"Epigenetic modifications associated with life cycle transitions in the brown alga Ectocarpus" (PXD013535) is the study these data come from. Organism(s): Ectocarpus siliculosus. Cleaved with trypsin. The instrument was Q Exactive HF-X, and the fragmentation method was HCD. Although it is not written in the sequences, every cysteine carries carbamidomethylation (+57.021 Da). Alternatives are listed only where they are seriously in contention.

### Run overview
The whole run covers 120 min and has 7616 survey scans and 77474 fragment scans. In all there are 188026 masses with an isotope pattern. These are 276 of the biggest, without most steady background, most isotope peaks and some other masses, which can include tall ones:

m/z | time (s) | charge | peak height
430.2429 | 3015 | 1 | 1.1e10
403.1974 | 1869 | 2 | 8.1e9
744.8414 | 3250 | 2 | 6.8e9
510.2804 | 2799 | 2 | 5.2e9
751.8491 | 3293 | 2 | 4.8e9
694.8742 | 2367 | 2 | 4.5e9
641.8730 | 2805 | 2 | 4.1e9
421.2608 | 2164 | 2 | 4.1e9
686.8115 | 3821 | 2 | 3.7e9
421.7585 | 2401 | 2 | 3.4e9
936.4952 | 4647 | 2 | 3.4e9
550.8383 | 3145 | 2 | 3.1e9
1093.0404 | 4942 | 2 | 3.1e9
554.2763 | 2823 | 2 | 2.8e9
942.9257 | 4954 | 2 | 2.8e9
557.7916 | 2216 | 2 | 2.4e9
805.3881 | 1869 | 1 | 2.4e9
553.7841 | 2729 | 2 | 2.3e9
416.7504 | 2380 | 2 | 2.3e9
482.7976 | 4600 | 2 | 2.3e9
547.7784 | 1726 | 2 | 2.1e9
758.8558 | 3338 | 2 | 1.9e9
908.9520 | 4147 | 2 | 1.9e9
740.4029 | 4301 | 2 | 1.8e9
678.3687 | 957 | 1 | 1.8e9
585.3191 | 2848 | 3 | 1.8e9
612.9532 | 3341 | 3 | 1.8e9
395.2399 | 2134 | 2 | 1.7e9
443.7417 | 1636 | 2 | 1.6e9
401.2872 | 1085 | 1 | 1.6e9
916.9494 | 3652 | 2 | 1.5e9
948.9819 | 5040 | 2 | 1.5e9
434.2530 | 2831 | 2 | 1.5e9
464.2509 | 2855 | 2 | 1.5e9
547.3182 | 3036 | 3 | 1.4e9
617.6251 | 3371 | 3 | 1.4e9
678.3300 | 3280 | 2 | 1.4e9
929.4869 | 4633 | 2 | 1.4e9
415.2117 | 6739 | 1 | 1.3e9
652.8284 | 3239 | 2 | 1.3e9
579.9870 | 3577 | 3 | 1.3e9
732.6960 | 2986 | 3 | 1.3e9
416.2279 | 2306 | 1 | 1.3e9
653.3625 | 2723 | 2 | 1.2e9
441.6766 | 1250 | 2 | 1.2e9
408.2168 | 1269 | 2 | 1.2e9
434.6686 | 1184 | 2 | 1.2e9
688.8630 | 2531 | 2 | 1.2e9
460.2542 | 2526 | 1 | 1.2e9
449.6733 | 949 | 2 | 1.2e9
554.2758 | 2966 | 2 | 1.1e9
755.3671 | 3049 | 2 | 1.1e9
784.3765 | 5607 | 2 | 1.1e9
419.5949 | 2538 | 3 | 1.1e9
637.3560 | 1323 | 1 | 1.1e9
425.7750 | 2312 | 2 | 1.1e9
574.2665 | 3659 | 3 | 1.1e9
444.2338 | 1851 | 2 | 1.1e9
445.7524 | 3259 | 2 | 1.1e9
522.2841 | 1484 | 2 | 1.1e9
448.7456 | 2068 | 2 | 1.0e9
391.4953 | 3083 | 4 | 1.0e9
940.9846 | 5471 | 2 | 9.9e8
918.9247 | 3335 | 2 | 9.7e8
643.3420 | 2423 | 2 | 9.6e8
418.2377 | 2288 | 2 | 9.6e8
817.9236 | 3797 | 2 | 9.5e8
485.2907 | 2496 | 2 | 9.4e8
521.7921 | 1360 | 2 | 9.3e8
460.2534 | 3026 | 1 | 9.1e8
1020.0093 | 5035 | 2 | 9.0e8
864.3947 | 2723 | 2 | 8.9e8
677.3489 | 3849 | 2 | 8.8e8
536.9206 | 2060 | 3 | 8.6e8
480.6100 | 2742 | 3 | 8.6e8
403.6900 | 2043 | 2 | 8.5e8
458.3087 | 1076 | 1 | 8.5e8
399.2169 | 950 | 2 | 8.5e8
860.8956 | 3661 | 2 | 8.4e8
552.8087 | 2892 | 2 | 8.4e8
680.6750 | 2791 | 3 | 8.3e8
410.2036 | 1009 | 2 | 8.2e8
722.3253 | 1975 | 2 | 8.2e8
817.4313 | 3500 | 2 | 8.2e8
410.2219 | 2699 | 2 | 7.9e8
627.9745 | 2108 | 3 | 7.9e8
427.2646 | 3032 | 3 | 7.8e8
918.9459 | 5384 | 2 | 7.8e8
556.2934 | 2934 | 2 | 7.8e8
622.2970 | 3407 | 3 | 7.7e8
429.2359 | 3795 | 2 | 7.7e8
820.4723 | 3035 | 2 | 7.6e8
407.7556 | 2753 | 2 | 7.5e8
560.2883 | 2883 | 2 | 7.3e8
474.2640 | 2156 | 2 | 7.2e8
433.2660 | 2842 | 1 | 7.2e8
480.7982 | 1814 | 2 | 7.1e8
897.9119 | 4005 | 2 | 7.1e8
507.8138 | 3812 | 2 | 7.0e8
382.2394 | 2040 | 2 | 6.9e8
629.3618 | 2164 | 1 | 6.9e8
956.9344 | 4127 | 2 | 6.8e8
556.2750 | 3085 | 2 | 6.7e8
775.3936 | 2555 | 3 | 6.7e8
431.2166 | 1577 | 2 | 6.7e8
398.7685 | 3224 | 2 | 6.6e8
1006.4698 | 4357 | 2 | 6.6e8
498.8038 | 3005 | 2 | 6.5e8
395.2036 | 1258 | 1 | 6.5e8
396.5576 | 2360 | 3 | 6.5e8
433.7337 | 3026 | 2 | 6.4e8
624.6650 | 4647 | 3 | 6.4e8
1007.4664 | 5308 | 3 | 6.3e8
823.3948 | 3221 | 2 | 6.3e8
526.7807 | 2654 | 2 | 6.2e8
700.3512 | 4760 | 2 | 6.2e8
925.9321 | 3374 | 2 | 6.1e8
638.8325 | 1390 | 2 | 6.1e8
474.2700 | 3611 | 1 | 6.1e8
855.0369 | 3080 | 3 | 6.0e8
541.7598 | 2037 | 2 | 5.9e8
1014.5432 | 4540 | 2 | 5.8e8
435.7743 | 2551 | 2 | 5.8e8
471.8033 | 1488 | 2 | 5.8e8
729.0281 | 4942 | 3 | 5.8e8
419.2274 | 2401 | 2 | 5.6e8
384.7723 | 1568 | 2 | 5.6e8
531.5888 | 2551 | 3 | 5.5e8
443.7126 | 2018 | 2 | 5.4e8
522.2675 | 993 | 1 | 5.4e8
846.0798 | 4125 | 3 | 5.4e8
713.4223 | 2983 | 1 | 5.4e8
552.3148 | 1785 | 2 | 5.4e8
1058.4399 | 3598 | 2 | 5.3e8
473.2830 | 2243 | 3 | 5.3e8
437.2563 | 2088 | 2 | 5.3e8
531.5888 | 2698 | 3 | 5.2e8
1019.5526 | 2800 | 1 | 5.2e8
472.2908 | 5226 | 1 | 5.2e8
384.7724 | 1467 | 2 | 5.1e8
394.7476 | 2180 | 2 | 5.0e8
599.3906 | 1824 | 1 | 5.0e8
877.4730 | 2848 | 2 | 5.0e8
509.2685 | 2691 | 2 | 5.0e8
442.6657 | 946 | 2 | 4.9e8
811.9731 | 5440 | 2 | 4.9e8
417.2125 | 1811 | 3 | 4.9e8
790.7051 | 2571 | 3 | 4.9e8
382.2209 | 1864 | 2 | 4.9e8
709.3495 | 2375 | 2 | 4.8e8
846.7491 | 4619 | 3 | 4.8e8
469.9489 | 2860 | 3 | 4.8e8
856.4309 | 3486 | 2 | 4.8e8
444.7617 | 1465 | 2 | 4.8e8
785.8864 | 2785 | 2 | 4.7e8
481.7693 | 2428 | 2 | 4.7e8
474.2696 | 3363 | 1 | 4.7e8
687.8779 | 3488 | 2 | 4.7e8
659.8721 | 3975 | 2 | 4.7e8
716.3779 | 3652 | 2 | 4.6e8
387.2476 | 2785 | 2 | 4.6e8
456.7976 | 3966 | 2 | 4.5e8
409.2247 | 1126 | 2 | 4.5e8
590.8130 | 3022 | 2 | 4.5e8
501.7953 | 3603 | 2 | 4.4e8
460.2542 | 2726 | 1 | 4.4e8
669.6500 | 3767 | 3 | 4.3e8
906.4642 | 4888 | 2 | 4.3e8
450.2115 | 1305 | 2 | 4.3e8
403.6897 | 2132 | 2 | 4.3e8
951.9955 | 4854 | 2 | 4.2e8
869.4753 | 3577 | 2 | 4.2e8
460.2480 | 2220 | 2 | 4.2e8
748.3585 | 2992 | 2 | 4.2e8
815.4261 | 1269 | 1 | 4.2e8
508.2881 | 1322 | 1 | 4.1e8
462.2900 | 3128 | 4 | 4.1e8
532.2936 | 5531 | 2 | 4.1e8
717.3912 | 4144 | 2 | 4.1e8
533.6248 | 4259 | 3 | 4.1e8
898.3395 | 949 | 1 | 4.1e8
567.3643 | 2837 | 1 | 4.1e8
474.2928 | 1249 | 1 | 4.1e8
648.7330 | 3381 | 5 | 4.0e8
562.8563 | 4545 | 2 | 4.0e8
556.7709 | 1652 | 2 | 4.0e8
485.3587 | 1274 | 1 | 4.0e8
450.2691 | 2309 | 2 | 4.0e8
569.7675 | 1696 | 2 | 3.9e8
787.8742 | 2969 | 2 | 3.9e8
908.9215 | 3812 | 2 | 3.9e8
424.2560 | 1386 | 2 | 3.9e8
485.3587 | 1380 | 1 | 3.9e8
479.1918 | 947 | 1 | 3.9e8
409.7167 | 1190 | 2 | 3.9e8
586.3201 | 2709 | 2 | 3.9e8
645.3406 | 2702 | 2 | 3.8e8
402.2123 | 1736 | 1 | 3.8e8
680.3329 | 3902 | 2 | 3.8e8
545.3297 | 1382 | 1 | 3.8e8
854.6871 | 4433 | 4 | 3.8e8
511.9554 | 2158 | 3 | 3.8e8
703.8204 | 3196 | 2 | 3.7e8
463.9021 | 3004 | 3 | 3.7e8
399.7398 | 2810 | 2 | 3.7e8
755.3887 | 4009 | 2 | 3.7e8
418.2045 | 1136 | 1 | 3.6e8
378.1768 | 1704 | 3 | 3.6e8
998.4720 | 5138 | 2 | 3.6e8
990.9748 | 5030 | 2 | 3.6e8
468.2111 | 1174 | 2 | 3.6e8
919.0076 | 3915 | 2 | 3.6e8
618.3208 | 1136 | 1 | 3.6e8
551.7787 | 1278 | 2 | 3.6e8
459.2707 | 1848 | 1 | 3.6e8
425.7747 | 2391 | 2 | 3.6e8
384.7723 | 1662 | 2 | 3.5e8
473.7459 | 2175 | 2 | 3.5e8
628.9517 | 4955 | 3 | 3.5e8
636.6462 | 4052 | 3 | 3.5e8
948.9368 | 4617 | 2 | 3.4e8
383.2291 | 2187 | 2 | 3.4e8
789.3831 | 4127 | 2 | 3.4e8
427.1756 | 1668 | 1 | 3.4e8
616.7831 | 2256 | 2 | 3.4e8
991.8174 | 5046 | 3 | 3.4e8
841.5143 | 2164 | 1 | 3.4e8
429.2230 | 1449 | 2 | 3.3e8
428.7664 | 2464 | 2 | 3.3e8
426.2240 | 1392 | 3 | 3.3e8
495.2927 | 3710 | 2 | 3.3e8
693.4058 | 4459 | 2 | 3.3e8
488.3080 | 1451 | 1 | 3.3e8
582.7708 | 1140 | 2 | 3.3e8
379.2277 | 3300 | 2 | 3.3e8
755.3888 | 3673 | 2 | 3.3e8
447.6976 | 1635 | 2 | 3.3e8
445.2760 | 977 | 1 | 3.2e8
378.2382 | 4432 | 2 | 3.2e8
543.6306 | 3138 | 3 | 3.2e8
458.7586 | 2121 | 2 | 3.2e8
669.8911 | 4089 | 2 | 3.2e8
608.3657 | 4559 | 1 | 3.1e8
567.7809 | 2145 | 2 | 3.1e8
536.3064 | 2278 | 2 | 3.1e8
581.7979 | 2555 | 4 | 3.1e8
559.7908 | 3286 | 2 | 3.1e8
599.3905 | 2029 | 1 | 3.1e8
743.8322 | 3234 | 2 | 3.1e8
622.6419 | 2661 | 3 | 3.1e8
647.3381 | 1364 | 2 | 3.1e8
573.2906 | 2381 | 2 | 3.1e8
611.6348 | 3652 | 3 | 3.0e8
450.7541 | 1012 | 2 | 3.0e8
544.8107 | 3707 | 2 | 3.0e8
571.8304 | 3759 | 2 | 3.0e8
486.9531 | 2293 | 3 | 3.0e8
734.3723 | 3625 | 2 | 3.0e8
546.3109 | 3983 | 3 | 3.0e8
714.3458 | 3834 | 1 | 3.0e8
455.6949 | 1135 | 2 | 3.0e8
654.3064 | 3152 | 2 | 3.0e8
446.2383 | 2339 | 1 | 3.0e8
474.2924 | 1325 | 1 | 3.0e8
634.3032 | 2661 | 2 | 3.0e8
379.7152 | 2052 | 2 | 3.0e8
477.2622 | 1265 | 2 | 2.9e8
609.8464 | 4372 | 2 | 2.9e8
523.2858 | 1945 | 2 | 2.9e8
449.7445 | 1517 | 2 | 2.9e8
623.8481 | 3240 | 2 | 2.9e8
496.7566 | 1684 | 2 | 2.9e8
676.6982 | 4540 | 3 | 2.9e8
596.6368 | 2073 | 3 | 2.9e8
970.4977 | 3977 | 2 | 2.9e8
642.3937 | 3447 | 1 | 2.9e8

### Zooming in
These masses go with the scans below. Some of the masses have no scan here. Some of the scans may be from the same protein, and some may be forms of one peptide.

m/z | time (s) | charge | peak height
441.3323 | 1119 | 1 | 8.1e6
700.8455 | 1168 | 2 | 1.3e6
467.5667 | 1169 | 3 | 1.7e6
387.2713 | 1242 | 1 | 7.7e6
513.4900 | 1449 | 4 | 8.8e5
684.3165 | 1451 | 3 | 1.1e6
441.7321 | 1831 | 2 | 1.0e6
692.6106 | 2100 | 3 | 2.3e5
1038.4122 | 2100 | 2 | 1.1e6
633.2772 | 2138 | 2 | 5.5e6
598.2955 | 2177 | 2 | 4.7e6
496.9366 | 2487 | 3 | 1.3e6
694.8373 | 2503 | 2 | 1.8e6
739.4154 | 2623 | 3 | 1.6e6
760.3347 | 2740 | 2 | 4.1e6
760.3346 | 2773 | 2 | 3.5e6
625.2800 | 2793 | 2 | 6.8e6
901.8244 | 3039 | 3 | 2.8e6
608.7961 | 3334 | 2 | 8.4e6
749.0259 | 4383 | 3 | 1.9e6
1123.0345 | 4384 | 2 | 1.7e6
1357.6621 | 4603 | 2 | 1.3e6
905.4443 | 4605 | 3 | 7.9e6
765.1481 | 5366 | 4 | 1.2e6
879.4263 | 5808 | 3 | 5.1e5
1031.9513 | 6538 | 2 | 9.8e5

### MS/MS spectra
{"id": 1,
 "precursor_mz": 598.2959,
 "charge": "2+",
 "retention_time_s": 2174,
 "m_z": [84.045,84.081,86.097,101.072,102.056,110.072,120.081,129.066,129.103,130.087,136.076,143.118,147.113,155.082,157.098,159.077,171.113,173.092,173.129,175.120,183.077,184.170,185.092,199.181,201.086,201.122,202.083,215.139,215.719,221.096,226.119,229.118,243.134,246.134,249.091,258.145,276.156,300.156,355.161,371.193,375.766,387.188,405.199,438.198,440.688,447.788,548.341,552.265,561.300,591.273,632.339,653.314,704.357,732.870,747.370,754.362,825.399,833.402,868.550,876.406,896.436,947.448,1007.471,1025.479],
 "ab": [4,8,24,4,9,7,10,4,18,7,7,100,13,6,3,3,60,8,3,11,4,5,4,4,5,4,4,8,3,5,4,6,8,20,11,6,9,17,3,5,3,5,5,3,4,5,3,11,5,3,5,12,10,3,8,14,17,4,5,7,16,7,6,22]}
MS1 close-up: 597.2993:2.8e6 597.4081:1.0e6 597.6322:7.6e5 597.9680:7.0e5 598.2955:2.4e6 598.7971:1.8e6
Peak labels:
* 143.118 = a2
* 171.113 = b2
* 1025.479 = y9
* 129.103 = y1-H2O
* 300.156 = b3
* 825.399 = y7
* 896.436 = y8
* 754.362 = y6
* 147.113 = y1
* 653.314 = y5
* 552.265 = y4
* 120.081 = Imm-F
* 102.056 = Imm-E
* 276.156 = y2
* 84.081 = Imm-K-NH3
* 173.092 = AT internal
* 130.087 = y1-NH3
* 258.145 = y2-H2O
* 229.118 = VE internal
* 155.082 = AT-H2O internal
* 1007.471 = y9-H2O
* 387.188 = y3-H2O
* 201.086 = EA internal
* 405.199 = y3
* 371.193 = b4
* 201.122 = VE-CO internal
* 84.045 = Imm-E-H2O
* 183.077 = EA-H2O internal
Interpretation: AVEAATTFEEK, 0.99
Source protein: Uncharacterized protein (Esi_0031_0075, D8LKW1)

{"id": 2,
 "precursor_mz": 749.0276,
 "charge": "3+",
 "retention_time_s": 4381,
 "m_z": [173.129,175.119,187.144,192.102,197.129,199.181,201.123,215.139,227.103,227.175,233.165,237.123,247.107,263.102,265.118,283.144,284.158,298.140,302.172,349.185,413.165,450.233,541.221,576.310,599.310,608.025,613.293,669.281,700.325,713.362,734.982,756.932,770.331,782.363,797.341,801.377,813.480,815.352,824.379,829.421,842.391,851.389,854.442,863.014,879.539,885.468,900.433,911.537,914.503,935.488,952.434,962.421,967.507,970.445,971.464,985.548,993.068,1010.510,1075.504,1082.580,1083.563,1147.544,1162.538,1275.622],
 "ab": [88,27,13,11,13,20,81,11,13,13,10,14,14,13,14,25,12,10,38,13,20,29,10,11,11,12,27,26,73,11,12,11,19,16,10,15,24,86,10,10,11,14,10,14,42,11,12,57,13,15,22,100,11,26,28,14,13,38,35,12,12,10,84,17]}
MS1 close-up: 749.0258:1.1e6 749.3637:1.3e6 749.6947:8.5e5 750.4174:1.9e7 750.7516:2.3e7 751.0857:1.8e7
Peak labels:
* 962.421 = y8
* 173.129 = a2
* 815.352 = y7
* 1162.538 = y10
* 201.123 = b2
* 700.325 = y6
* 302.172 = b3
* 1075.504 = y9
* 450.233 = y4
* 175.119 = y1
* 613.293 = y5
* 970.445 = b9
* 669.281 = PEADQQ internal
* 952.434 = b9-H2O
* 413.165 = PEAD internal
* 1275.622 = y11
* 265.118 = YT internal
* 247.107 = YT-H2O internal
* 237.123 = YT-CO internal
* 227.103 = PE internal
* 263.102 = FD internal
* 349.185 = y3
* 284.158 = b3-H2O
* 599.310 = b6
* 842.391 = b8
* 541.221 = PEADQ internal
* 824.379 = b8-H2O
* 797.341 = y7-H2O
* 298.140 = PEA internal
Interpretation: TVTPEADQQISLFDSYTSSR, 0.99
Source protein: Uncharacterized protein (Esi_0031_0075, D8LKW1)

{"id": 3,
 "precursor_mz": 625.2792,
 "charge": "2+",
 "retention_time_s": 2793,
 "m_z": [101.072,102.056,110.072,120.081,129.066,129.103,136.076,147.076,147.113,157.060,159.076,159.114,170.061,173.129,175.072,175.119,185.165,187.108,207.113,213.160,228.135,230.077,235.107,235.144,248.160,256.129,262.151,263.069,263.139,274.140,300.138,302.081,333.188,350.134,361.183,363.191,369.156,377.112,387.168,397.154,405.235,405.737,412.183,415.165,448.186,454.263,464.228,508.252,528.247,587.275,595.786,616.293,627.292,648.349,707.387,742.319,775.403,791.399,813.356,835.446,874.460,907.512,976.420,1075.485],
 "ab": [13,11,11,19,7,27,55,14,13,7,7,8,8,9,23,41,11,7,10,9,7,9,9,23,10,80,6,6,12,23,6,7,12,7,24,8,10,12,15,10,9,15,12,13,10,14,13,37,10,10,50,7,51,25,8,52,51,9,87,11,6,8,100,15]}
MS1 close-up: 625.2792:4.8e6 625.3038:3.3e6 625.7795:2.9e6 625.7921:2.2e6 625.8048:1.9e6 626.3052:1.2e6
Peak labels:
* 976.420 = y8
* 813.356 = y7
* 256.129 = b3-H2O
* 136.076 = Imm-Y
* 742.319 = y6
* 627.292 = y5
* 175.119 = y1
* 235.144 = VY-CO internal
* 175.072 = b2
* 274.140 = b3
* 1075.485 = y9
* 147.076 = a2
* 464.228 = y4
* 263.139 = VY internal
* 333.188 = y3
* 207.113 = YA-CO internal
* 235.107 = YA internal
* 159.114 = SV-CO internal
* 157.060 = b2-H2O
* 350.134 = YAD internal
* 187.108 = SV internal
* 159.076 = AS internal
* 262.151 = y2
Interpretation: SSVYADYMASR, 0.99
Source protein: Uncharacterized protein (Esi_0031_0075, D8LKW1)

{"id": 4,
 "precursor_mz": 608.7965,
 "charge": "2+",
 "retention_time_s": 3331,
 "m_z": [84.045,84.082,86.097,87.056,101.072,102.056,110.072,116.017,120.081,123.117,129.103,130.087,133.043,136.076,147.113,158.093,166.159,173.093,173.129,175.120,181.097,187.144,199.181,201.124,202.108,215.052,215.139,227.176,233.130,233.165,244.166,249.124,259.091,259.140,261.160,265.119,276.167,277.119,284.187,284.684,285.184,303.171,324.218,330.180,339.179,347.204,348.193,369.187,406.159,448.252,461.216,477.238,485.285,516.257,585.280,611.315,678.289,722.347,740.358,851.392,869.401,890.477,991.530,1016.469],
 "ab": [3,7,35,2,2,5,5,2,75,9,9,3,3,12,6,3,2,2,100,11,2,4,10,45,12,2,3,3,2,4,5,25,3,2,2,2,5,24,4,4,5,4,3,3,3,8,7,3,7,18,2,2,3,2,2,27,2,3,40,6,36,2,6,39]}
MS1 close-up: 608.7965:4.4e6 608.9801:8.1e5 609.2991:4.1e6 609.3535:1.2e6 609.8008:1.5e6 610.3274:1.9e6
Peak labels:
* 173.129 = a2
* 120.081 = Imm-F
* 201.124 = b2
* 740.358 = y6
* 1016.469 = y8
* 869.401 = y7
* 86.097 = Imm-L/I
* 611.315 = y5
* 249.124 = FE-CO internal
* 277.119 = FE internal
* 448.252 = y4
* 136.076 = Imm-Y
* 175.120 = y1
* 347.204 = y3
* 406.159 = FEE internal
* 348.193 = b3
* 851.392 = y7-H2O
* 276.167 = y2
* 102.056 = Imm-E
* 233.165 = LF-CO internal
* 722.347 = y6-H2O
* 84.045 = Imm-E-H2O
* 330.180 = b3-H2O
* 158.093 = y1-NH3
* 259.091 = EE internal
* 261.160 = LF internal
* 259.140 = y2-NH3
* 173.093 = TA internal
* 265.119 = YT internal
* 477.238 = b4
Interpretation: SLFEEYTATR, 0.99
Source protein: Uncharacterized protein (Esi_0031_0075, D8LKW1)

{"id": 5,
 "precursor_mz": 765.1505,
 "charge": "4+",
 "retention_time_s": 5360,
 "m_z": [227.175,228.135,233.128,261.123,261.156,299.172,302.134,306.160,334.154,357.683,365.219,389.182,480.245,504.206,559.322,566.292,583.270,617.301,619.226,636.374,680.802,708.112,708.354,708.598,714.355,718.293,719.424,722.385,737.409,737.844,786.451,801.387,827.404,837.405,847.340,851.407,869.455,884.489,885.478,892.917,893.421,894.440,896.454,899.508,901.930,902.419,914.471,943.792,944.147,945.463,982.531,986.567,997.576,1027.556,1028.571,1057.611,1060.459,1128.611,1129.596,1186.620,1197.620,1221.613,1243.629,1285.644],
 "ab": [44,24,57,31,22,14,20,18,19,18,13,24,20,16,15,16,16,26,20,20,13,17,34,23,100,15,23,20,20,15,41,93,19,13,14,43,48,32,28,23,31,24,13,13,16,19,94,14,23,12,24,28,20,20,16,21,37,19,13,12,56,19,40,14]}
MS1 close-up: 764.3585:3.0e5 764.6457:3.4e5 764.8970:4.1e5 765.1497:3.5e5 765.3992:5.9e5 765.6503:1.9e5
Peak labels:
* 714.355 = y6
* 914.471 = y8
* 801.387 = y7
* 227.175 = b2
* 1243.629 = y11
* 885.478 = y16^2
* 617.301 = y5
* 389.182 = PYQ internal
* 1027.556 = y9
* 480.245 = y4
* 1128.611 = y10
* 357.683 = y6^2
* 504.206 = PYQD internal
* 943.792 = y25^3
* 896.454 = y8-H2O
Interpretation: ILPYQDDVENVKGDLIDTLLSPHFEGK isolated at M+2, 0.85
Source protein: Flagellar associated protein (Esi_0057_0096, D7G4L0)

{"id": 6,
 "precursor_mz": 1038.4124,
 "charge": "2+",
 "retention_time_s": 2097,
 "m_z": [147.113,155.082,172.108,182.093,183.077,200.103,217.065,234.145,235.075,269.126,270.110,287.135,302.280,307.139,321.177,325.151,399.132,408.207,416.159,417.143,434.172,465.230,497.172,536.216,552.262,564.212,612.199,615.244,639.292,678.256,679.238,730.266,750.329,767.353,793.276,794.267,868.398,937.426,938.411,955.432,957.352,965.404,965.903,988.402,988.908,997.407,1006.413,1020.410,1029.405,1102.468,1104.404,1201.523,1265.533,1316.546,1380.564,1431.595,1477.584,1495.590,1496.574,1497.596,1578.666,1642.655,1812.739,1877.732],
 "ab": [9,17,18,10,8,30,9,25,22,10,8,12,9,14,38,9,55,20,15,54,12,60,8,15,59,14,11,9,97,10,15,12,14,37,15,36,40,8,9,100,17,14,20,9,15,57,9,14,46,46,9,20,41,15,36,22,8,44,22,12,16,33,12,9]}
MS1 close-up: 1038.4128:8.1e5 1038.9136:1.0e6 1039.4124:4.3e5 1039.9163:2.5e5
Peak labels:
* 955.432 = y10
* 639.292 = y7
* 465.230 = y5
* 552.262 = y6
* 417.143 = b4-NH3
* 1029.405 = prec-H2O^2
* 1102.468 = y11
* 1495.590 = y14
* 1265.533 = y12
* 868.398 = y9
* 321.177 = y3
* 767.353 = y8
* 1380.564 = y13
* 794.267 = b7-NH3
* 1642.655 = y15
* 200.103 = b2
* 234.145 = y2
* 235.075 = SM[Oxidation] internal
* 1431.595 = y14-CH4SO
* 408.207 = y4
* 172.108 = a2
* 416.159 = b4-H2O
* 679.238 = b6-NH3
* 793.276 = b7-H2O
* 564.212 = b5-NH3
* 750.329 = y8-NH3
* 287.135 = b3
* 434.172 = b4
* 269.126 = b3-H2O
* 182.093 = b2-H2O
* 678.256 = b6-H2O
* 147.113 = y1
* 1006.413 = prec-CH4SO^2
* 938.411 = y10-NH3
* 217.065 = SM[Oxidation]-H2O internal
* 497.172 = SM[Oxidation]FD internal
* 937.426 = y10-H2O
* 270.110 = b3-NH3
* 1477.584 = y14-H2O
* 183.077 = b2-NH3
Interpretation: QASM[Oxidation]FDDYM[Oxidation]STQSSGSSSK, 0.99
Source protein: Uncharacterized protein (Esi_0031_0075, D8LKW1)

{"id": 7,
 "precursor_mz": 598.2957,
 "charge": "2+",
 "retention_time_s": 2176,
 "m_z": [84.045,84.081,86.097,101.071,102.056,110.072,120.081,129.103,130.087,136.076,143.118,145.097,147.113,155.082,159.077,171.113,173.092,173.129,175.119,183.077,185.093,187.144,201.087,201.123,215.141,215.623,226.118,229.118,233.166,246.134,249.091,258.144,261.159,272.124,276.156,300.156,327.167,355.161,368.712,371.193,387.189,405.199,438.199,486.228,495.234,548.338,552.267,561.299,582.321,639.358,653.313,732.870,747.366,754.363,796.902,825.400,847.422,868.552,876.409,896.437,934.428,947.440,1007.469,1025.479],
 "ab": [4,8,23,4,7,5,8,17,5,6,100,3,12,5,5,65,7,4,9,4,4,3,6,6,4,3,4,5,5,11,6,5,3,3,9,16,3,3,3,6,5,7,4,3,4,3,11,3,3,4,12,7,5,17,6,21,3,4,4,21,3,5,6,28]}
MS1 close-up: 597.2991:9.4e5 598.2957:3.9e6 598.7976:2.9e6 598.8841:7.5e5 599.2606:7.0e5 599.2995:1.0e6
The same precursor as scan 1 and at about the same time. The peaks in common include scan 1's y2, y3, y4, y5, y6, y7, y8 and y9.
Peak labels:
* 143.118 = a2
* 171.113 = b2
* 1025.479 = y9
* 825.400 = y7
* 896.437 = y8
* 129.103 = y1-H2O
* 754.363 = y6
* 300.156 = b3
* 653.313 = y5
* 147.113 = y1
* 552.267 = y4
* 276.156 = y2
* 120.081 = Imm-F
* 84.081 = Imm-K-NH3
* 405.199 = y3
* 102.056 = Imm-E
* 173.092 = AT internal
* 201.087 = EA internal
* 201.123 = VE-CO internal
* 371.193 = b4
* 1007.469 = y9-H2O
* 229.118 = VE internal
* 155.082 = AT-H2O internal
* 258.144 = y2-H2O
* 130.087 = y1-NH3
* 387.189 = y3-H2O
* 183.077 = EA-H2O internal
* 84.045 = Imm-E-H2O
* 145.097 = AT-CO internal
* 272.124 = EAA internal
Interpretation: AVEAATTFEEK, 0.99
Source protein: Uncharacterized protein (Esi_0031_0075, D8LKW1)

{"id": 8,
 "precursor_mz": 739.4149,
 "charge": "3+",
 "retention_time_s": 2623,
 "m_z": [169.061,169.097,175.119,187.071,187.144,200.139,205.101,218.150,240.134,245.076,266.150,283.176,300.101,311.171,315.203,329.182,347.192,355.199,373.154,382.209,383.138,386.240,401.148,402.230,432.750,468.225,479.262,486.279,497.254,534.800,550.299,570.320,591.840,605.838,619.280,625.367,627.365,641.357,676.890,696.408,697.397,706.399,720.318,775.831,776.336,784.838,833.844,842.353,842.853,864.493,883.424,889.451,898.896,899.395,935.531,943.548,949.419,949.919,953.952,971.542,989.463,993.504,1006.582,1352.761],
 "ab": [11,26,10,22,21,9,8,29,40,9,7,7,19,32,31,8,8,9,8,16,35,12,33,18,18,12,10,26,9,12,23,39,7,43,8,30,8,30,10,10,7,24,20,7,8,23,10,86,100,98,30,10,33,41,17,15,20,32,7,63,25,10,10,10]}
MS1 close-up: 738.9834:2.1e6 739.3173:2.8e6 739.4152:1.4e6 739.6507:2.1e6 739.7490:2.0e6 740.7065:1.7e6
Peak labels:
* 864.493 = y10
* 971.542 = b11
* 605.838 = b14^2
* 240.134 = PAA internal
* 570.320 = b13^2
* 311.171 = b4
* 315.203 = y3
* 641.357 = b15^2
* 625.367 = y7
* 218.150 = y2
* 486.279 = b11^2
* 706.399 = b8
* 402.230 = b9^2
* 432.750 = y10^2
* 935.531 = y11
* 382.209 = PAAAA internal
* 943.548 = a11
* 386.240 = y4
* 534.800 = b12^2
* 696.408 = y8
* 479.262 = PAPAAA internal
* 200.139 = y2-H2O
* 283.176 = a4
* 266.150 = APP internal
Interpretation: PGVGRPAAPPAPAAAAPAAPAAAPAK, 0.99
Source protein: Uncharacterized protein (Esi_0031_0075, D8LKW1)

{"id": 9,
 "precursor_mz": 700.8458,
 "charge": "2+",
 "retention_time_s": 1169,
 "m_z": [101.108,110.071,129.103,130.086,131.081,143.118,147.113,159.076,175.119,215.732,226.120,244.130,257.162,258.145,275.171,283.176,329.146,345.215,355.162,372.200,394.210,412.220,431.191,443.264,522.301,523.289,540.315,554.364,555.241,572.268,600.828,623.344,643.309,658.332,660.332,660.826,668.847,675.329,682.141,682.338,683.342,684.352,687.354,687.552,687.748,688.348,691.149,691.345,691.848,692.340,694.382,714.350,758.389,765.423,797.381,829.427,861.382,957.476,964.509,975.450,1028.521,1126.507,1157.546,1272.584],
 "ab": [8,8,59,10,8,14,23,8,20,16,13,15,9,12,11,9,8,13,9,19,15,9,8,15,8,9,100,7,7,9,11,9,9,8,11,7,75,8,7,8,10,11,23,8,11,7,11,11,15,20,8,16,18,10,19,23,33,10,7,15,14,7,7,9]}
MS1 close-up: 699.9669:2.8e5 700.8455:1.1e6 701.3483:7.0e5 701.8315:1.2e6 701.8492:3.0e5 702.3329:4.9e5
Peak labels:
* 540.315 = y5
* 668.847 = prec-CH4SO^2
* 129.103 = y1-H2O
* 861.382 = b8
* 687.354 = y6
* 829.427 = y8
* 147.113 = y1
* 692.340 = prec-NH3^2
* 797.381 = b8-CH4SO
* 758.389 = y7
* 714.350 = b7
* 244.130 = b2
* 691.848 = prec-H2O^2
* 443.264 = y4
* 394.210 = PPAQ internal
* 1028.521 = y10
* 226.120 = b2-H2O
* 258.145 = y2-NH3
* 275.171 = y2
* 130.086 = y1-NH3
* 765.423 = y8-CH4SO
* 957.476 = y9
* 1272.584 = y12
* 643.309 = b6
* 355.162 = b3-H2O
* 523.289 = y5-NH3
* 257.162 = y2-H2O
* 572.268 = b5
* 431.191 = b8^2
* 329.146 = EAQ internal
* 101.108 = a1
* 555.241 = b5-NH3
* 1157.546 = y11
* 1126.507 = b11
Interpretation: KDEAQAAM[Oxidation]PPAQK, 0.99
Source protein: Uncharacterized protein (Esi_0031_0075, D8LKW1)

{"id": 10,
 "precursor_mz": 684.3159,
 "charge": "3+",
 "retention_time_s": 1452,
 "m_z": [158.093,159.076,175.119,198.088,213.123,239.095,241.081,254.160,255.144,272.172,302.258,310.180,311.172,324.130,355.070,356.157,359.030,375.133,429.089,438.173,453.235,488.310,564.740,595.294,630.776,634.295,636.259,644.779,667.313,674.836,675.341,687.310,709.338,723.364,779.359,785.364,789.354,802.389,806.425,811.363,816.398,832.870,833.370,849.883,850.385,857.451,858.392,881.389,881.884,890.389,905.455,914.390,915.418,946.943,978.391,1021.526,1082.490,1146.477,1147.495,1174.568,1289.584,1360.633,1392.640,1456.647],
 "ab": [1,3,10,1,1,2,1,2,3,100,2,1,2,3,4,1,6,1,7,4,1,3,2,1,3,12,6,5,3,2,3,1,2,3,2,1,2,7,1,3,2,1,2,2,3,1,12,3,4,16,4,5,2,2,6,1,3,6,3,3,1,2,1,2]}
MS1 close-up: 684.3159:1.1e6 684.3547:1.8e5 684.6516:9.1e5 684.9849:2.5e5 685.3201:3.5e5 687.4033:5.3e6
Peak labels:
* 272.172 = y2
* 890.389 = b18^2
* 634.295 = PVNHAD internal
* 175.119 = y1
* 1146.477 = b12
* 978.391 = b10
* 914.390 = b10-CH4SO
* 438.173 = NHAD internal
* 905.455 = y8
* 881.884 = b18-NH3^2
* 255.144 = y2-NH3
* 723.364 = y13^2
* 881.389 = b18-H2O^2
* 1082.490 = b12-CH4SO
* 159.076 = b2
* 324.130 = HAD internal
* 709.338 = y6
* 564.740 = b12-H2O^2
* 254.160 = y2-H2O
* 1456.647 = b15
* 946.943 = y18^2
* 311.172 = PVN internal
* 833.370 = b17^2+i
* 816.398 = y15^2
* 356.157 = b5-CH4SO
* 595.294 = y5
* 198.088 = b3-H2O
* 453.235 = y8^2
* 832.870 = b17^2
* 158.093 = y1-NH3
Interpretation: GTGGM[Oxidation]ADTRDPAPVNHADPR, 0.99
Source protein: Uncharacterized protein (Esi_0031_0075, D8LKW1)

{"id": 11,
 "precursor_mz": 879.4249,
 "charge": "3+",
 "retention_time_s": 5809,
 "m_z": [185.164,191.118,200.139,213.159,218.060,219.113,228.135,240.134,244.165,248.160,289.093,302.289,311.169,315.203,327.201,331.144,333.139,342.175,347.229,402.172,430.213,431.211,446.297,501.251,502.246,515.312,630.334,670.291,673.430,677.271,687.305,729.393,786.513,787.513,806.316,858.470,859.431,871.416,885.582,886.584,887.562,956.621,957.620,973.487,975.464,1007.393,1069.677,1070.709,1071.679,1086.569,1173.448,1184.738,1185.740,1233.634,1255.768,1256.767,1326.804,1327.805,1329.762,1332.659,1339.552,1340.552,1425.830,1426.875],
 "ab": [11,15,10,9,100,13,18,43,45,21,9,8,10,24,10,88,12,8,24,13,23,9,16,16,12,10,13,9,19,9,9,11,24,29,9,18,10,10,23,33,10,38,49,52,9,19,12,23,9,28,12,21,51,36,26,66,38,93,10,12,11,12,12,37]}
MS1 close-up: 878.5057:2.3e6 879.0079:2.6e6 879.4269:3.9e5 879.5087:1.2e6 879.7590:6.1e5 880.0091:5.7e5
Peak labels:
* 973.487 = y9
* 244.165 = y2
* 1233.634 = y11
* 1086.569 = y10
* 315.203 = y3
* 1007.393 = b9
* 858.470 = y8
* 191.118 = a2
* 219.113 = b2
* 630.334 = y6
* 1173.448 = b11-H2O
* 515.312 = y5
* 806.316 = b7
* 677.271 = b6
Interpretation: AFEEAEENSPSIVFIDEVDSIAPK, 0.99
Source protein: Flagellar associated protein (Esi_0057_0096, D7G4L0)
Further peaks fit a co-eluting peptide: GCIVAADLAVLNLVVTK, 2+, precursor 878.51. Ions: b2 218.060, y2 248.160, b3 331.144, y3 347.229, b4 430.213, y4 446.297, b5 501.251, y7 786.513, y12 1255.768, y13 1326.804

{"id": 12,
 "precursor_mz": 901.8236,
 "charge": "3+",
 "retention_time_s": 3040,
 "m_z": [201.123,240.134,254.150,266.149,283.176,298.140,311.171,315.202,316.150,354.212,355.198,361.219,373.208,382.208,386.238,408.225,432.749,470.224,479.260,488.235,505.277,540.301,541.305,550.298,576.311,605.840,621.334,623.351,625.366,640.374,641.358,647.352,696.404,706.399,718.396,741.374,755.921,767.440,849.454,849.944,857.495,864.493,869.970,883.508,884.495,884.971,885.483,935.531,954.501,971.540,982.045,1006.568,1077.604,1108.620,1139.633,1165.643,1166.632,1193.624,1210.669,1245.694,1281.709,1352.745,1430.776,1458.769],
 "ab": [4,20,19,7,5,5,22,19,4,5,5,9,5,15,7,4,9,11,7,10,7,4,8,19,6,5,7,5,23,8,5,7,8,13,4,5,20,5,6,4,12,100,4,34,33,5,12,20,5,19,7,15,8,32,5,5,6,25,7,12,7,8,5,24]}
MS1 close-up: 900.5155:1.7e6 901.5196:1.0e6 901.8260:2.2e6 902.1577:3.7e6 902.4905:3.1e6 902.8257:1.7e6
Against scan 8, the neutral mass is about 487.23 Da heavier. Recurring here: scan 8's y3, y4, y7, y8, y10, y10^2 and y11. Shifted by that mass, divided by the ion's charge: scan 8's b8 to 1193.624 (b13 here), b11 to 1458.769 (b16 here), b14^2 to 849.454 (b19^2 here), b15^2 to 884.971 (b20^2 here).
Peak labels:
* 864.493 = y10
* 1108.620 = y26^2
* 1193.624 = b13
* 1458.769 = b16
* 625.366 = y7
* 311.171 = PGVG internal
* 935.531 = y11
* 240.134 = PAA internal
* 755.921 = y18^2
* 315.202 = y3
* 254.150 = b3-H2O
* 382.208 = PAAAA internal
* 1006.568 = y12
* 1245.694 = y15
* 470.224 = b5-H2O
* 488.235 = b5
* 432.749 = y10^2
* 696.404 = y8
* 1077.604 = y13
* 266.149 = APP internal
* 479.260 = PAPAAA internal
* 386.238 = y4
* 982.045 = y23^2
* 505.277 = PAAPPA internal
* 849.454 = b19^2
* 954.501 = b10
* 1430.776 = a16
* 884.971 = b20^2
* 373.208 = b4
* 355.198 = b4-H2O
* 767.440 = y9
* 298.140 = VTD-H2O internal
* 623.351 = y15^2
* 741.374 = b8
* 316.150 = VTD internal
* 408.225 = PAPAA internal
* 201.123 = y2-NH3
Interpretation: ATVTDPGVGRPAAPPAPAAAAPAAPAAAPAK, 0.99
Source protein: Uncharacterized protein (Esi_0031_0075, D8LKW1)

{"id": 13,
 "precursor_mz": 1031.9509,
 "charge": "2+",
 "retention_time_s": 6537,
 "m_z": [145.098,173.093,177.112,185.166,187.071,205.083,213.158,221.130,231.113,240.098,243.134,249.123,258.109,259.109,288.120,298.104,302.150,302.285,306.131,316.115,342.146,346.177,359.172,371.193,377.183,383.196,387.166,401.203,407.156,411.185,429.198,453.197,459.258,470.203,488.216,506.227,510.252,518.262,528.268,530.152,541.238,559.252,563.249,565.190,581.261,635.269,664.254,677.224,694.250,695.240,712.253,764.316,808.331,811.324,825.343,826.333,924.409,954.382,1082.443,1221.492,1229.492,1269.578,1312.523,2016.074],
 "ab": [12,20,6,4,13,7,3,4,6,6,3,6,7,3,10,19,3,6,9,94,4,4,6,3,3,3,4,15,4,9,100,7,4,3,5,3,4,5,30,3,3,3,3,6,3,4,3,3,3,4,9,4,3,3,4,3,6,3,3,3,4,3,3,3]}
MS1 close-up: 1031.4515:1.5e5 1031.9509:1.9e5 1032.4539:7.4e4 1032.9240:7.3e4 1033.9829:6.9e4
Peak labels: nothing assigned
Interpretation: unknown

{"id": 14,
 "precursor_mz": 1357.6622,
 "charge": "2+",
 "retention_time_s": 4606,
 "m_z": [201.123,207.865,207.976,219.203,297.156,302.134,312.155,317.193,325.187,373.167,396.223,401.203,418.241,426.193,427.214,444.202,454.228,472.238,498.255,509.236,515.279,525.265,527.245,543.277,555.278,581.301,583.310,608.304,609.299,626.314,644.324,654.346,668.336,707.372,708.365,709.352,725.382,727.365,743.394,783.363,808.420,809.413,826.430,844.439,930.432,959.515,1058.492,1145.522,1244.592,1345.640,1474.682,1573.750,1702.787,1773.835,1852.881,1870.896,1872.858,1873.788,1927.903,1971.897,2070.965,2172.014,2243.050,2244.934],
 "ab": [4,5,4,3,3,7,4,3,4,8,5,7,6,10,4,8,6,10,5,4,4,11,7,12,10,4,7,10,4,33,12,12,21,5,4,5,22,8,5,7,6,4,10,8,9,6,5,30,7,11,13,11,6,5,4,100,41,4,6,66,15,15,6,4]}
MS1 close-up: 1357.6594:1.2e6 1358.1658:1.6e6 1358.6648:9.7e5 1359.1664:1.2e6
Peak labels:
* 1870.896 = y17
* 626.314 = b7-H2O
* 1145.522 = y10
* 725.382 = b8-H2O
* 668.336 = y6
* 1474.682 = y13
* 543.277 = b6
* 644.324 = b7
* 1573.750 = y14
* 1345.640 = y12
* 525.265 = b6-H2O
* 826.430 = b9-H2O
* 472.238 = b5
* 930.432 = y8
* 844.439 = b9
* 783.363 = y7
* 302.134 = TEA internal
* 1244.592 = y11
* 401.203 = b4
* 454.228 = b5-H2O
* 1702.787 = y15
* 418.241 = y4
* 743.394 = b8
* 1773.835 = y16
* 1058.492 = y9
* 581.301 = y5
* 1852.881 = y17-H2O
* 515.279 = a6
* 201.123 = b2
* 312.155 = b3-H2O
* 317.193 = y3
Interpretation: VTEAAATVTPAEVETVSQFDSYTAAR, 0.99
Source protein: Uncharacterized protein (Esi_0031_0075, D8LKW1)

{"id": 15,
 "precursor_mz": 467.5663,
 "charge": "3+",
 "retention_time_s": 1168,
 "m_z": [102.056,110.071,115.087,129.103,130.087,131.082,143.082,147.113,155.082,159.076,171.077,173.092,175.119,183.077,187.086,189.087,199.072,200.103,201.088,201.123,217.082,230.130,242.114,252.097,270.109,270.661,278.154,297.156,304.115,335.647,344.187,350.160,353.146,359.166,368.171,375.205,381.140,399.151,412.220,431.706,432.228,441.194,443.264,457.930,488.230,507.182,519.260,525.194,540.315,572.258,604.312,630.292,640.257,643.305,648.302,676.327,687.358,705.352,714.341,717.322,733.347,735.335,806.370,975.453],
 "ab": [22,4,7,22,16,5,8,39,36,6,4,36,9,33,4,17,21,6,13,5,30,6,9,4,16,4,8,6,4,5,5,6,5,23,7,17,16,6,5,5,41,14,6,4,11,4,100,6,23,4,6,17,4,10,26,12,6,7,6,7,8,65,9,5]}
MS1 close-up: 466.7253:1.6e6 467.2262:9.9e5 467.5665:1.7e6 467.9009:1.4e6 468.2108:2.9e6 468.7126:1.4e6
The same neutral mass as scan 9, in a different charge state and at about the same time. The peaks in common include that scan's b6, b7, y1, y4, y5 and y6.
Peak labels:
* 147.113 = y1
* 540.315 = y5
* 102.056 = Imm-E
* 129.103 = y1-H2O
* 130.087 = y1-NH3
* 643.305 = b6
* 714.341 = b7
* 443.264 = y4
* 687.358 = y6
* 270.661 = y5^2
* 187.086 = b3^2
Interpretation: KDEAQAAM[Oxidation]PPAQK, 0.90
Source protein: Uncharacterized protein (Esi_0031_0075, D8LKW1)
Further peaks fit a co-eluting peptide: EASESGPMK, 2+, precursor 468.21. Ions: b2 201.088, y2 278.154, y3 375.205, y4 432.228, y5 519.260, y6 648.302, y7 735.335, y8 806.370

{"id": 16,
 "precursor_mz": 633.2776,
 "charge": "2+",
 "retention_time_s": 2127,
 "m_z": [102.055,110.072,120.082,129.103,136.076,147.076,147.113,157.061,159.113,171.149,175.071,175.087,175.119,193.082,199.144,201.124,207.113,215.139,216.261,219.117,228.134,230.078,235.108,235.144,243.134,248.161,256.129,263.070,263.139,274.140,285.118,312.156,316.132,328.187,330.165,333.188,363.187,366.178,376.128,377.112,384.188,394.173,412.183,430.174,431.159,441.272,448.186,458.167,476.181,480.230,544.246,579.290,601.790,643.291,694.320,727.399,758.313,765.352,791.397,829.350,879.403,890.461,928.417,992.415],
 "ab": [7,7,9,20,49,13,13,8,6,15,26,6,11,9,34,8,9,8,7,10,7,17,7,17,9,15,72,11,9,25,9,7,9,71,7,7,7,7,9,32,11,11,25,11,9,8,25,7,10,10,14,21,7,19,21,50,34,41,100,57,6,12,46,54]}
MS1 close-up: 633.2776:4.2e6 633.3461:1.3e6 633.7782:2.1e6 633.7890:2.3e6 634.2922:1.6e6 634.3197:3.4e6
Compared with scan 3, the neutral mass is about 16.00 Da heavier. Shared peaks include that scan's b2, b3, y1 and y3. Moved by the same mass: that scan's y5 to 643.291, y6 to 758.313, y7 to 829.350, y8 to 992.415.
Peak labels:
* 256.129 = b3-H2O
* 829.350 = y7
* 992.415 = y8
* 136.076 = Imm-Y
* 928.417 = y8-CH4SO
* 765.352 = y7-CH4SO
* 758.313 = y6
* 175.071 = b2
* 274.140 = b3
* 694.320 = y6-CH4SO
* 579.290 = y5-CH4SO
* 643.291 = y5
* 147.076 = a2
* 175.119 = y1
* 157.061 = b2-H2O
* 333.188 = y3
Interpretation: SSVYADYM[Oxidation]ASR, 0.99
Source protein: Uncharacterized protein (Esi_0031_0075, D8LKW1)
Further peaks fit a co-eluting peptide: GGNM[Oxidation]VPAM[Oxidation]IDTK, 2+, precursor 633.30. Ions: y1 147.113, y2 248.161, y3 363.187, b4 376.128, y7 791.397, y8 890.461

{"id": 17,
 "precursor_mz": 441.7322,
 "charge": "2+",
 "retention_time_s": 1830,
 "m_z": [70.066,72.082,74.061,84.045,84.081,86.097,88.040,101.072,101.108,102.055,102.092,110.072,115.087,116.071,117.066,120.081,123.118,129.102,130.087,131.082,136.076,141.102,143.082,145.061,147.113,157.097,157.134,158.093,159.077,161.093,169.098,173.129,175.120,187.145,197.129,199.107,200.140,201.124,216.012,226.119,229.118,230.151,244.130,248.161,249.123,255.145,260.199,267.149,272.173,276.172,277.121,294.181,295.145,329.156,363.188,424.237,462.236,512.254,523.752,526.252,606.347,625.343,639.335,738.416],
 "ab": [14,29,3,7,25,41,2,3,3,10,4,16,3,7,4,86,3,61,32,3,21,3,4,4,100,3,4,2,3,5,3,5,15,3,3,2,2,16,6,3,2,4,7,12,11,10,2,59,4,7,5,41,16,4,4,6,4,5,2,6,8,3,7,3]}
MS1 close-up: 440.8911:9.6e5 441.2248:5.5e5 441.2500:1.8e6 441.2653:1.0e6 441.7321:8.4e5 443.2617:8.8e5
Peak labels:
* 147.113 = y1
* 129.102 = y1-H2O
* 86.097 = Imm-L/I
* 130.087 = y1-NH3
* 72.082 = Imm-V
* 84.081 = Imm-K-NH3
* 136.076 = Imm-Y
* 248.161 = y2
* 639.335 = y5
* 244.130 = b3
* 526.252 = y4
* 117.066 = a2
* 145.061 = b2
* 363.188 = y3
* 230.151 = y2-H2O
* 74.061 = Imm-T
* 101.108 = Imm-K
* 226.119 = b3-H2O
* 88.040 = Imm-D
Interpretation: SGVLYDTK, 0.99
Source protein: Uncharacterized protein (Esi_0195_0052, D7FPR6)

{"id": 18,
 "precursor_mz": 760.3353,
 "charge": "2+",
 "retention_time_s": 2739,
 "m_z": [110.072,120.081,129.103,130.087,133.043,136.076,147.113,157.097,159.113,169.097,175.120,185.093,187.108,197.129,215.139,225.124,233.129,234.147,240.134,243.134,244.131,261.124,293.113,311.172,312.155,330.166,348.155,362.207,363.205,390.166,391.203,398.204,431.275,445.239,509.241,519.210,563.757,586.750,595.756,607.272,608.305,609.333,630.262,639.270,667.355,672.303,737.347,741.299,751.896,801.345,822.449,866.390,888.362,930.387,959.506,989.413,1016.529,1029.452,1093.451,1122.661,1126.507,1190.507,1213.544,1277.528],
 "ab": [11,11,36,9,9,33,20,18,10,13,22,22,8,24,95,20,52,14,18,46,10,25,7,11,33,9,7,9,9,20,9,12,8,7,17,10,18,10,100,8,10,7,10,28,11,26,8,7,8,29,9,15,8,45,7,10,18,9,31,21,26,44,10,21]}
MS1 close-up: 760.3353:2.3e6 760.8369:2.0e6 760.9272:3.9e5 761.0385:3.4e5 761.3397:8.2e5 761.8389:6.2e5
Peak labels:
* 595.756 = y9^2
* 215.139 = a2
* 233.129 = PY-CO internal
* 243.134 = b2
* 930.387 = y7
* 1190.507 = y9
* 129.103 = y1-H2O
* 136.076 = Imm-Y
* 312.155 = b3-H2O
* 1093.451 = y8
* 801.345 = y6
* 639.270 = y10^2
* 672.303 = y5
* 1126.507 = y9-CH4SO
* 261.124 = PY internal
* 185.093 = SP internal
* 1277.528 = y10
* 147.113 = y1
* 390.166 = PYE internal
* 225.124 = b2-H2O
* 157.097 = SP-CO internal
* 563.757 = y9-CH4SO^2
* 509.241 = y4
* 866.390 = y7-CH4SO
* 234.147 = y2
* 1213.544 = y10-CH4SO
* 519.210 = PYEE internal
* 608.305 = y5-CH4SO
* 630.262 = y10-H2O^2
* 586.750 = y9-H2O^2
* 130.087 = y1-NH3
* 330.166 = b3
* 1029.452 = y8-CH4SO
* 362.207 = y3
* 737.347 = y6-CH4SO
* 607.272 = y10-CH4SO^2
* 348.155 = SPY internal
* 293.113 = YE internal
* 445.239 = y4-CH4SO
Interpretation: ELSPYEEYM[Oxidation]QSK, 0.99
Source protein: Uncharacterized protein (Esi_0031_0075, D8LKW1)
Further peaks fit a co-eluting peptide: SVGFIGHYLDQKR, 2+, precursor 760.40. Ions: y1 175.120, b2 187.108, b3 244.131, y3 431.275, y6 822.449, y7 959.506, y8 1016.529

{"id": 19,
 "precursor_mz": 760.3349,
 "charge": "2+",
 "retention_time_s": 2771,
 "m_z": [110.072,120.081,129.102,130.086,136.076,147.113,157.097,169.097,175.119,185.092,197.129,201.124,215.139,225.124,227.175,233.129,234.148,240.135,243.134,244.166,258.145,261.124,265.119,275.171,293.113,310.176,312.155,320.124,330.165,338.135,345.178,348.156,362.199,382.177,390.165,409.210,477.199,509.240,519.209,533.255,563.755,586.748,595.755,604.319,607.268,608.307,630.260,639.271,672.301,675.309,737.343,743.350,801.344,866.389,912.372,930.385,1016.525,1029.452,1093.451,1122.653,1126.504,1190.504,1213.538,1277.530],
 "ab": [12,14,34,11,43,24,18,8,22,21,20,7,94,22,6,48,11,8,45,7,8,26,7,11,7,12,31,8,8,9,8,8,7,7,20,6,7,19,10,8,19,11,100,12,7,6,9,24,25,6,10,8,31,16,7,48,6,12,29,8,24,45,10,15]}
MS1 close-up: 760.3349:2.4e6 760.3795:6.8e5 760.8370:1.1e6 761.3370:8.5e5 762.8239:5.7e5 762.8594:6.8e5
Same precursor as scan 18. Recurring here: scan 18's y5, y6, y7, y8, y9, y9^2, y10 and y10^2.
Peak labels:
* 595.755 = y9^2
* 215.139 = a2
* 233.129 = PY-CO internal
* 930.385 = y7
* 1190.504 = y9
* 243.134 = b2
* 136.076 = Imm-Y
* 129.102 = y1-H2O
* 312.155 = b3-H2O
* 801.344 = y6
* 1093.451 = y8
* 261.124 = PY internal
* 672.301 = y5
* 639.271 = y10^2
* 1126.504 = y9-CH4SO
* 147.113 = y1
* 225.124 = b2-H2O
* 185.092 = SP internal
* 390.165 = PYE internal
* 563.755 = y9-CH4SO^2
* 509.240 = y4
* 157.097 = SP-CO internal
* 866.389 = y7-CH4SO
* 1277.530 = y10
* 1029.452 = y8-CH4SO
* 234.148 = y2
* 130.086 = y1-NH3
* 586.748 = y9-H2O^2
* 1213.538 = y10-CH4SO
* 737.343 = y6-CH4SO
* 519.209 = PYEE internal
* 630.260 = y10-H2O^2
* 330.165 = b3
* 348.156 = SPY internal
* 345.178 = y3-NH3
* 201.124 = LS internal
* 912.372 = y7-H2O
* 362.199 = y3
* 293.113 = YE internal
* 477.199 = SPYE internal
* 265.119 = YE-CO internal
* 607.268 = y10-CH4SO^2
* 409.210 = b4-H2O
* 608.307 = y5-CH4SO
Interpretation: ELSPYEEYM[Oxidation]QSK, 0.99
Source protein: Uncharacterized protein (Esi_0031_0075, D8LKW1)

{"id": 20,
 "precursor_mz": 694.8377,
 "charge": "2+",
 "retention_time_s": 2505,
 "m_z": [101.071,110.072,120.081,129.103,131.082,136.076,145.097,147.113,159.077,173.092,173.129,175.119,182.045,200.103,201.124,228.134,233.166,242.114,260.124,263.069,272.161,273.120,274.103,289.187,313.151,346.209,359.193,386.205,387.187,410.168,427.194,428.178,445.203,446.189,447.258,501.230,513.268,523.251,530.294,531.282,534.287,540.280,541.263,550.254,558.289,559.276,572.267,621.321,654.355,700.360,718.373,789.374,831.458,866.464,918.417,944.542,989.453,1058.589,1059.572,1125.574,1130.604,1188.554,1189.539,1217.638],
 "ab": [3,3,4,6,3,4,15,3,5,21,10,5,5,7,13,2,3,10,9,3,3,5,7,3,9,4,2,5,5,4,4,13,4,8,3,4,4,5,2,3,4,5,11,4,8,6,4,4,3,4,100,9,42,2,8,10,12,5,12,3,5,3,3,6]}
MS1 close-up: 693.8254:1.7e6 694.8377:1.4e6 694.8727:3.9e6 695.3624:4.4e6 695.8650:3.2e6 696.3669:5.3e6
Peak labels:
* 201.124 = b2
* 989.453 = y9
* 173.129 = a2
* 789.374 = y7
* 918.417 = y8
* 175.119 = y1
* 550.254 = y10-H2O^2
* 272.161 = b3
* 101.071 = Imm-Q
* 1188.554 = y11
Interpretation: SLAQAEGAEDLER, 0.90
Source protein: Uncharacterized protein (Esi_0089_0121, D7G8K6)
Further peaks fit a co-eluting peptide: TASANIIPSSTGAAK, 2+, precursor 694.87. Ions: y1 147.113, b2 173.092, b3 260.124, y3 289.187, y4 346.209, b5 445.203, y5 447.258, y6 534.287, b6 558.289, y7 621.321, y8 718.373, y9 831.458, y10 944.542, y11 1058.589

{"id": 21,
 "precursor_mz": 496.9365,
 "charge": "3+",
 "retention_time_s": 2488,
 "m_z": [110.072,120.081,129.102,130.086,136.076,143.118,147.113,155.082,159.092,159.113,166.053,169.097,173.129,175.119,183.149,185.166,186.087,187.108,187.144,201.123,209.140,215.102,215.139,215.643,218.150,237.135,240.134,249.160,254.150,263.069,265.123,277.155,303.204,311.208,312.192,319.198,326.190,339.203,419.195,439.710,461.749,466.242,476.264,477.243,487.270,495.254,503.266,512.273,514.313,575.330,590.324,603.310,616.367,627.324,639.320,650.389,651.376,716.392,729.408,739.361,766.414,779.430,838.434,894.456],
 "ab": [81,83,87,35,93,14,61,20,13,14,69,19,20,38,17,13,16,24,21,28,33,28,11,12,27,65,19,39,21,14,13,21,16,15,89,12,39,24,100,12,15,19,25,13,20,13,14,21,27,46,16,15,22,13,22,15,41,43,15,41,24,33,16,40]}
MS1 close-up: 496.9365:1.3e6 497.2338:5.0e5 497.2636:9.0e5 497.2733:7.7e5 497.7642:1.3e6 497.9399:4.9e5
Peak labels:
* 129.102 = y1-H2O
* 120.081 = Imm-F
* 110.072 = Imm-H
* 147.113 = y1
* 651.376 = b5
* 739.361 = y7
* 326.190 = b5^2
* 130.086 = y1-NH3
* 201.123 = y2-NH3
* 218.150 = y2
* 514.313 = b4
* 512.273 = b9^2
* 838.434 = y8
* 461.749 = b8^2
* 503.266 = b9-H2O^2
* 627.324 = b11-H2O^2
* 319.198 = y3
Interpretation: FRPLHVGDTFTAK, 0.99
Source protein: Flagellar associated protein (Esi_0057_0096, D7G4L0)

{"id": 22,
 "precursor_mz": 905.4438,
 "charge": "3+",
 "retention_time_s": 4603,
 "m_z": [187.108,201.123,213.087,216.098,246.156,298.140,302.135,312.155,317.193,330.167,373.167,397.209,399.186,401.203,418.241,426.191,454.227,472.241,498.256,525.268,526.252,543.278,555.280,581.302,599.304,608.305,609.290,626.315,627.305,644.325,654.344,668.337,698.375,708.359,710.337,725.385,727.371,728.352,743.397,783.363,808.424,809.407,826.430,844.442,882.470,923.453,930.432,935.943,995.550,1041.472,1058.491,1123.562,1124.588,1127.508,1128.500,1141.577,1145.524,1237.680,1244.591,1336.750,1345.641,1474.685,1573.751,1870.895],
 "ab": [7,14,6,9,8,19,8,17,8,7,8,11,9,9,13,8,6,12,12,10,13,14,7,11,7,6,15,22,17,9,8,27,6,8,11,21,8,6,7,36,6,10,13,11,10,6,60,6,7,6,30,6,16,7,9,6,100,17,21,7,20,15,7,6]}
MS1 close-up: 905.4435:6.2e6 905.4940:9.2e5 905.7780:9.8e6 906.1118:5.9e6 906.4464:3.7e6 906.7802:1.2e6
Same neutral mass as scan 14, at another charge and at about the same time. Shared peaks include scan 14's y8, y9, y10, y11, y12, y13, y14 and y17.
Peak labels:
* 1145.524 = y10
* 930.432 = y8
* 783.363 = y7
* 1058.491 = y9
* 668.337 = y6
* 626.315 = b7-H2O
* 1244.591 = y11
* 725.385 = b8-H2O
* 1345.641 = y12
* 298.140 = PAE internal
* 312.155 = b3-H2O
* 1474.685 = y13
* 201.123 = b2
* 543.278 = b6
* 418.241 = y4
* 526.252 = PAEVE internal
* 826.430 = b9-H2O
* 472.241 = b5
* 844.442 = b9
* 397.209 = PAEV internal
* 581.302 = y5
* 525.268 = b6-H2O
* 644.325 = b7
* 401.203 = b4
* 1128.500 = y10-NH3
* 216.098 = SQ internal
* 399.186 = TPAE internal
* 317.193 = y3
* 246.156 = y2
* 302.135 = TEA internal
* 187.108 = VS internal
* 330.167 = b3
* 1127.508 = y10-H2O
* 1573.751 = y14
* 743.397 = b8
* 1141.577 = b12
* 1870.895 = y17
* 935.943 = y17^2
* 454.227 = b5-H2O
* 1123.562 = b12-H2O
* 1041.472 = y9-NH3
Interpretation: VTEAAATVTPAEVETVSQFDSYTAAR, 0.99
Source protein: Uncharacterized protein (Esi_0031_0075, D8LKW1)

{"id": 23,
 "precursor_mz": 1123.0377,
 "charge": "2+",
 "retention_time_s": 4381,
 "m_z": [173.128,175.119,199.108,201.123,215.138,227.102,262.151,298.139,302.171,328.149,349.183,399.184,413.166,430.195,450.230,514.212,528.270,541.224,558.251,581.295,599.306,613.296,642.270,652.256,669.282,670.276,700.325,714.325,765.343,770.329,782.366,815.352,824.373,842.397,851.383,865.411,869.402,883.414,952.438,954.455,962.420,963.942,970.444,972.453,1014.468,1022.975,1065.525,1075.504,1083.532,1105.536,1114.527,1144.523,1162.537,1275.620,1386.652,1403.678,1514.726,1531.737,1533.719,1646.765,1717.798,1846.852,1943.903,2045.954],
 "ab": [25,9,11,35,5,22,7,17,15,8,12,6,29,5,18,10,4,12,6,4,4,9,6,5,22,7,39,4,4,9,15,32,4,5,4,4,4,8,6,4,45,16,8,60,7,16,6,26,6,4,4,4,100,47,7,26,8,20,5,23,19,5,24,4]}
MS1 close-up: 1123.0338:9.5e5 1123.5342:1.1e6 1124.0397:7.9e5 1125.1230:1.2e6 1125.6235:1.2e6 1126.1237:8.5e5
The same neutral mass as scan 2, in a different charge state and at about the same time. Shared peaks include scan 2's y4, y5, y6, y7, y8, y9, y10 and y11.
Peak labels:
* 1162.537 = y10
* 972.453 = y17^2
* 1275.620 = y11
* 962.420 = y8
* 700.325 = y6
* 201.123 = b2
* 815.352 = y7
* 413.166 = PEAD internal
* 1403.678 = y12
* 1075.504 = y9
* 173.128 = a2
* 1943.903 = y17
* 1646.765 = y14
* 227.102 = PE internal
* 669.282 = PEADQQ internal
* 1531.737 = y13
* 1717.798 = y15
* 450.230 = y4
* 298.139 = PEA internal
* 1022.975 = y18^2
* 963.942 = y17-NH3^2
* 302.171 = b3
* 541.224 = PEADQ internal
* 349.183 = y3
* 199.108 = TP internal
* 175.119 = y1
* 613.296 = y5
* 328.149 = TPE internal
* 970.444 = b9
* 1014.468 = y18-NH3^2
* 1386.652 = y12-NH3
* 262.151 = y2
* 399.184 = TPEA internal
* 1083.532 = b10
* 952.438 = b9-H2O
* 1065.525 = b10-H2O
* 1846.852 = y16
* 581.295 = b6-H2O
* 1114.527 = prec-NH3^2
* 1144.523 = y10-H2O
* 599.306 = b6
* 824.373 = b8-H2O
* 714.325 = b7
* 528.270 = b5
Interpretation: TVTPEADQQISLFDSYTSSR, 0.99
Source protein: Uncharacterized protein (Esi_0031_0075, D8LKW1)

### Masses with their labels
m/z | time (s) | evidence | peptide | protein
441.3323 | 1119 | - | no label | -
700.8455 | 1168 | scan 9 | KDEAQAAM[Oxidation]PPAQK | Uncharacterized protein (D8LKW1)
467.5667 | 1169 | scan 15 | KDEAQAAM[Oxidation]PPAQK | Uncharacterized protein (D8LKW1)
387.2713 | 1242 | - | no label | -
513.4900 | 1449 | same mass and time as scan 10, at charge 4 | GTGGM[Oxidation]ADTRDPAPVNHADPR | Uncharacterized protein (D8LKW1)
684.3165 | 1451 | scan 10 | GTGGM[Oxidation]ADTRDPAPVNHADPR | Uncharacterized protein (D8LKW1)
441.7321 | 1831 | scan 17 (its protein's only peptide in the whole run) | SGVLYDTK | Uncharacterized protein (D7FPR6) (rests on one peptide)
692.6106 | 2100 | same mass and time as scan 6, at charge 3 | QASM[Oxidation]FDDYM[Oxidation]STQSSGSSSK | Uncharacterized protein (D8LKW1)
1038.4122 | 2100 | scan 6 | QASM[Oxidation]FDDYM[Oxidation]STQSSGSSSK | Uncharacterized protein (D8LKW1)
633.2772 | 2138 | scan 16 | SSVYADYM[Oxidation]ASR | Uncharacterized protein (D8LKW1)
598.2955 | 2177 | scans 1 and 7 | AVEAATTFEEK | Uncharacterized protein (D8LKW1)
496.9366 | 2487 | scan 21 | FRPLHVGDTFTAK | Flagellar associated protein (D7G4L0)
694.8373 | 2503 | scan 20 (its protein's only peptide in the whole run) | SLAQAEGAEDLER | Uncharacterized protein (D7G8K6) (rests on one peptide)
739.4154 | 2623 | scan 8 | PGVGRPAAPPAPAAAAPAAPAAAPAK | Uncharacterized protein (D8LKW1)
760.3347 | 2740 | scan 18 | ELSPYEEYM[Oxidation]QSK | Uncharacterized protein (D8LKW1)
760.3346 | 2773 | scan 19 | ELSPYEEYM[Oxidation]QSK | Uncharacterized protein (D8LKW1)
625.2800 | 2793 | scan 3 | SSVYADYMASR | Uncharacterized protein (D8LKW1)
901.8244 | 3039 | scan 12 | ATVTDPGVGRPAAPPAPAAAAPAAPAAAPAK | Uncharacterized protein (D8LKW1)
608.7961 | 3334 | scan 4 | SLFEEYTATR | Uncharacterized protein (D8LKW1)
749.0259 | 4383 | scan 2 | TVTPEADQQISLFDSYTSSR | Uncharacterized protein (D8LKW1)
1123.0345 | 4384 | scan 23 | TVTPEADQQISLFDSYTSSR | Uncharacterized protein (D8LKW1)
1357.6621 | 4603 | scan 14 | VTEAAATVTPAEVETVSQFDSYTAAR | Uncharacterized protein (D8LKW1)
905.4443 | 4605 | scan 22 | VTEAAATVTPAEVETVSQFDSYTAAR | Uncharacterized protein (D8LKW1)
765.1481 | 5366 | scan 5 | ILPYQDDVENVKGDLIDTLLSPHFEGK isolated at M+2 | Flagellar associated protein (D7G4L0)
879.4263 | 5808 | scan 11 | AFEEAEENSPSIVFIDEVDSIAPK | Flagellar associated protein (D7G4L0)
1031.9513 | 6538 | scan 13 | no label | -

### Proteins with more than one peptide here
- Scans 1, 2, 3, 4, 6, 7, 8, 9, 10, 12, 14, 15, 16, 18, 19, 22 and 23: 11 peptides of Uncharacterized protein (Esi_0031_0075, D8LKW1). These scans cover residues 86-105, 119-171, 176-186, 189-199, 275-300, 303-334 and 341-360 of its 378 residues.
- Scans 5, 11 and 21: 3 peptides of Flagellar associated protein (Esi_0057_0096, D7G4L0). These scans cover residues 219-258 and 406-429 of its 932 residues.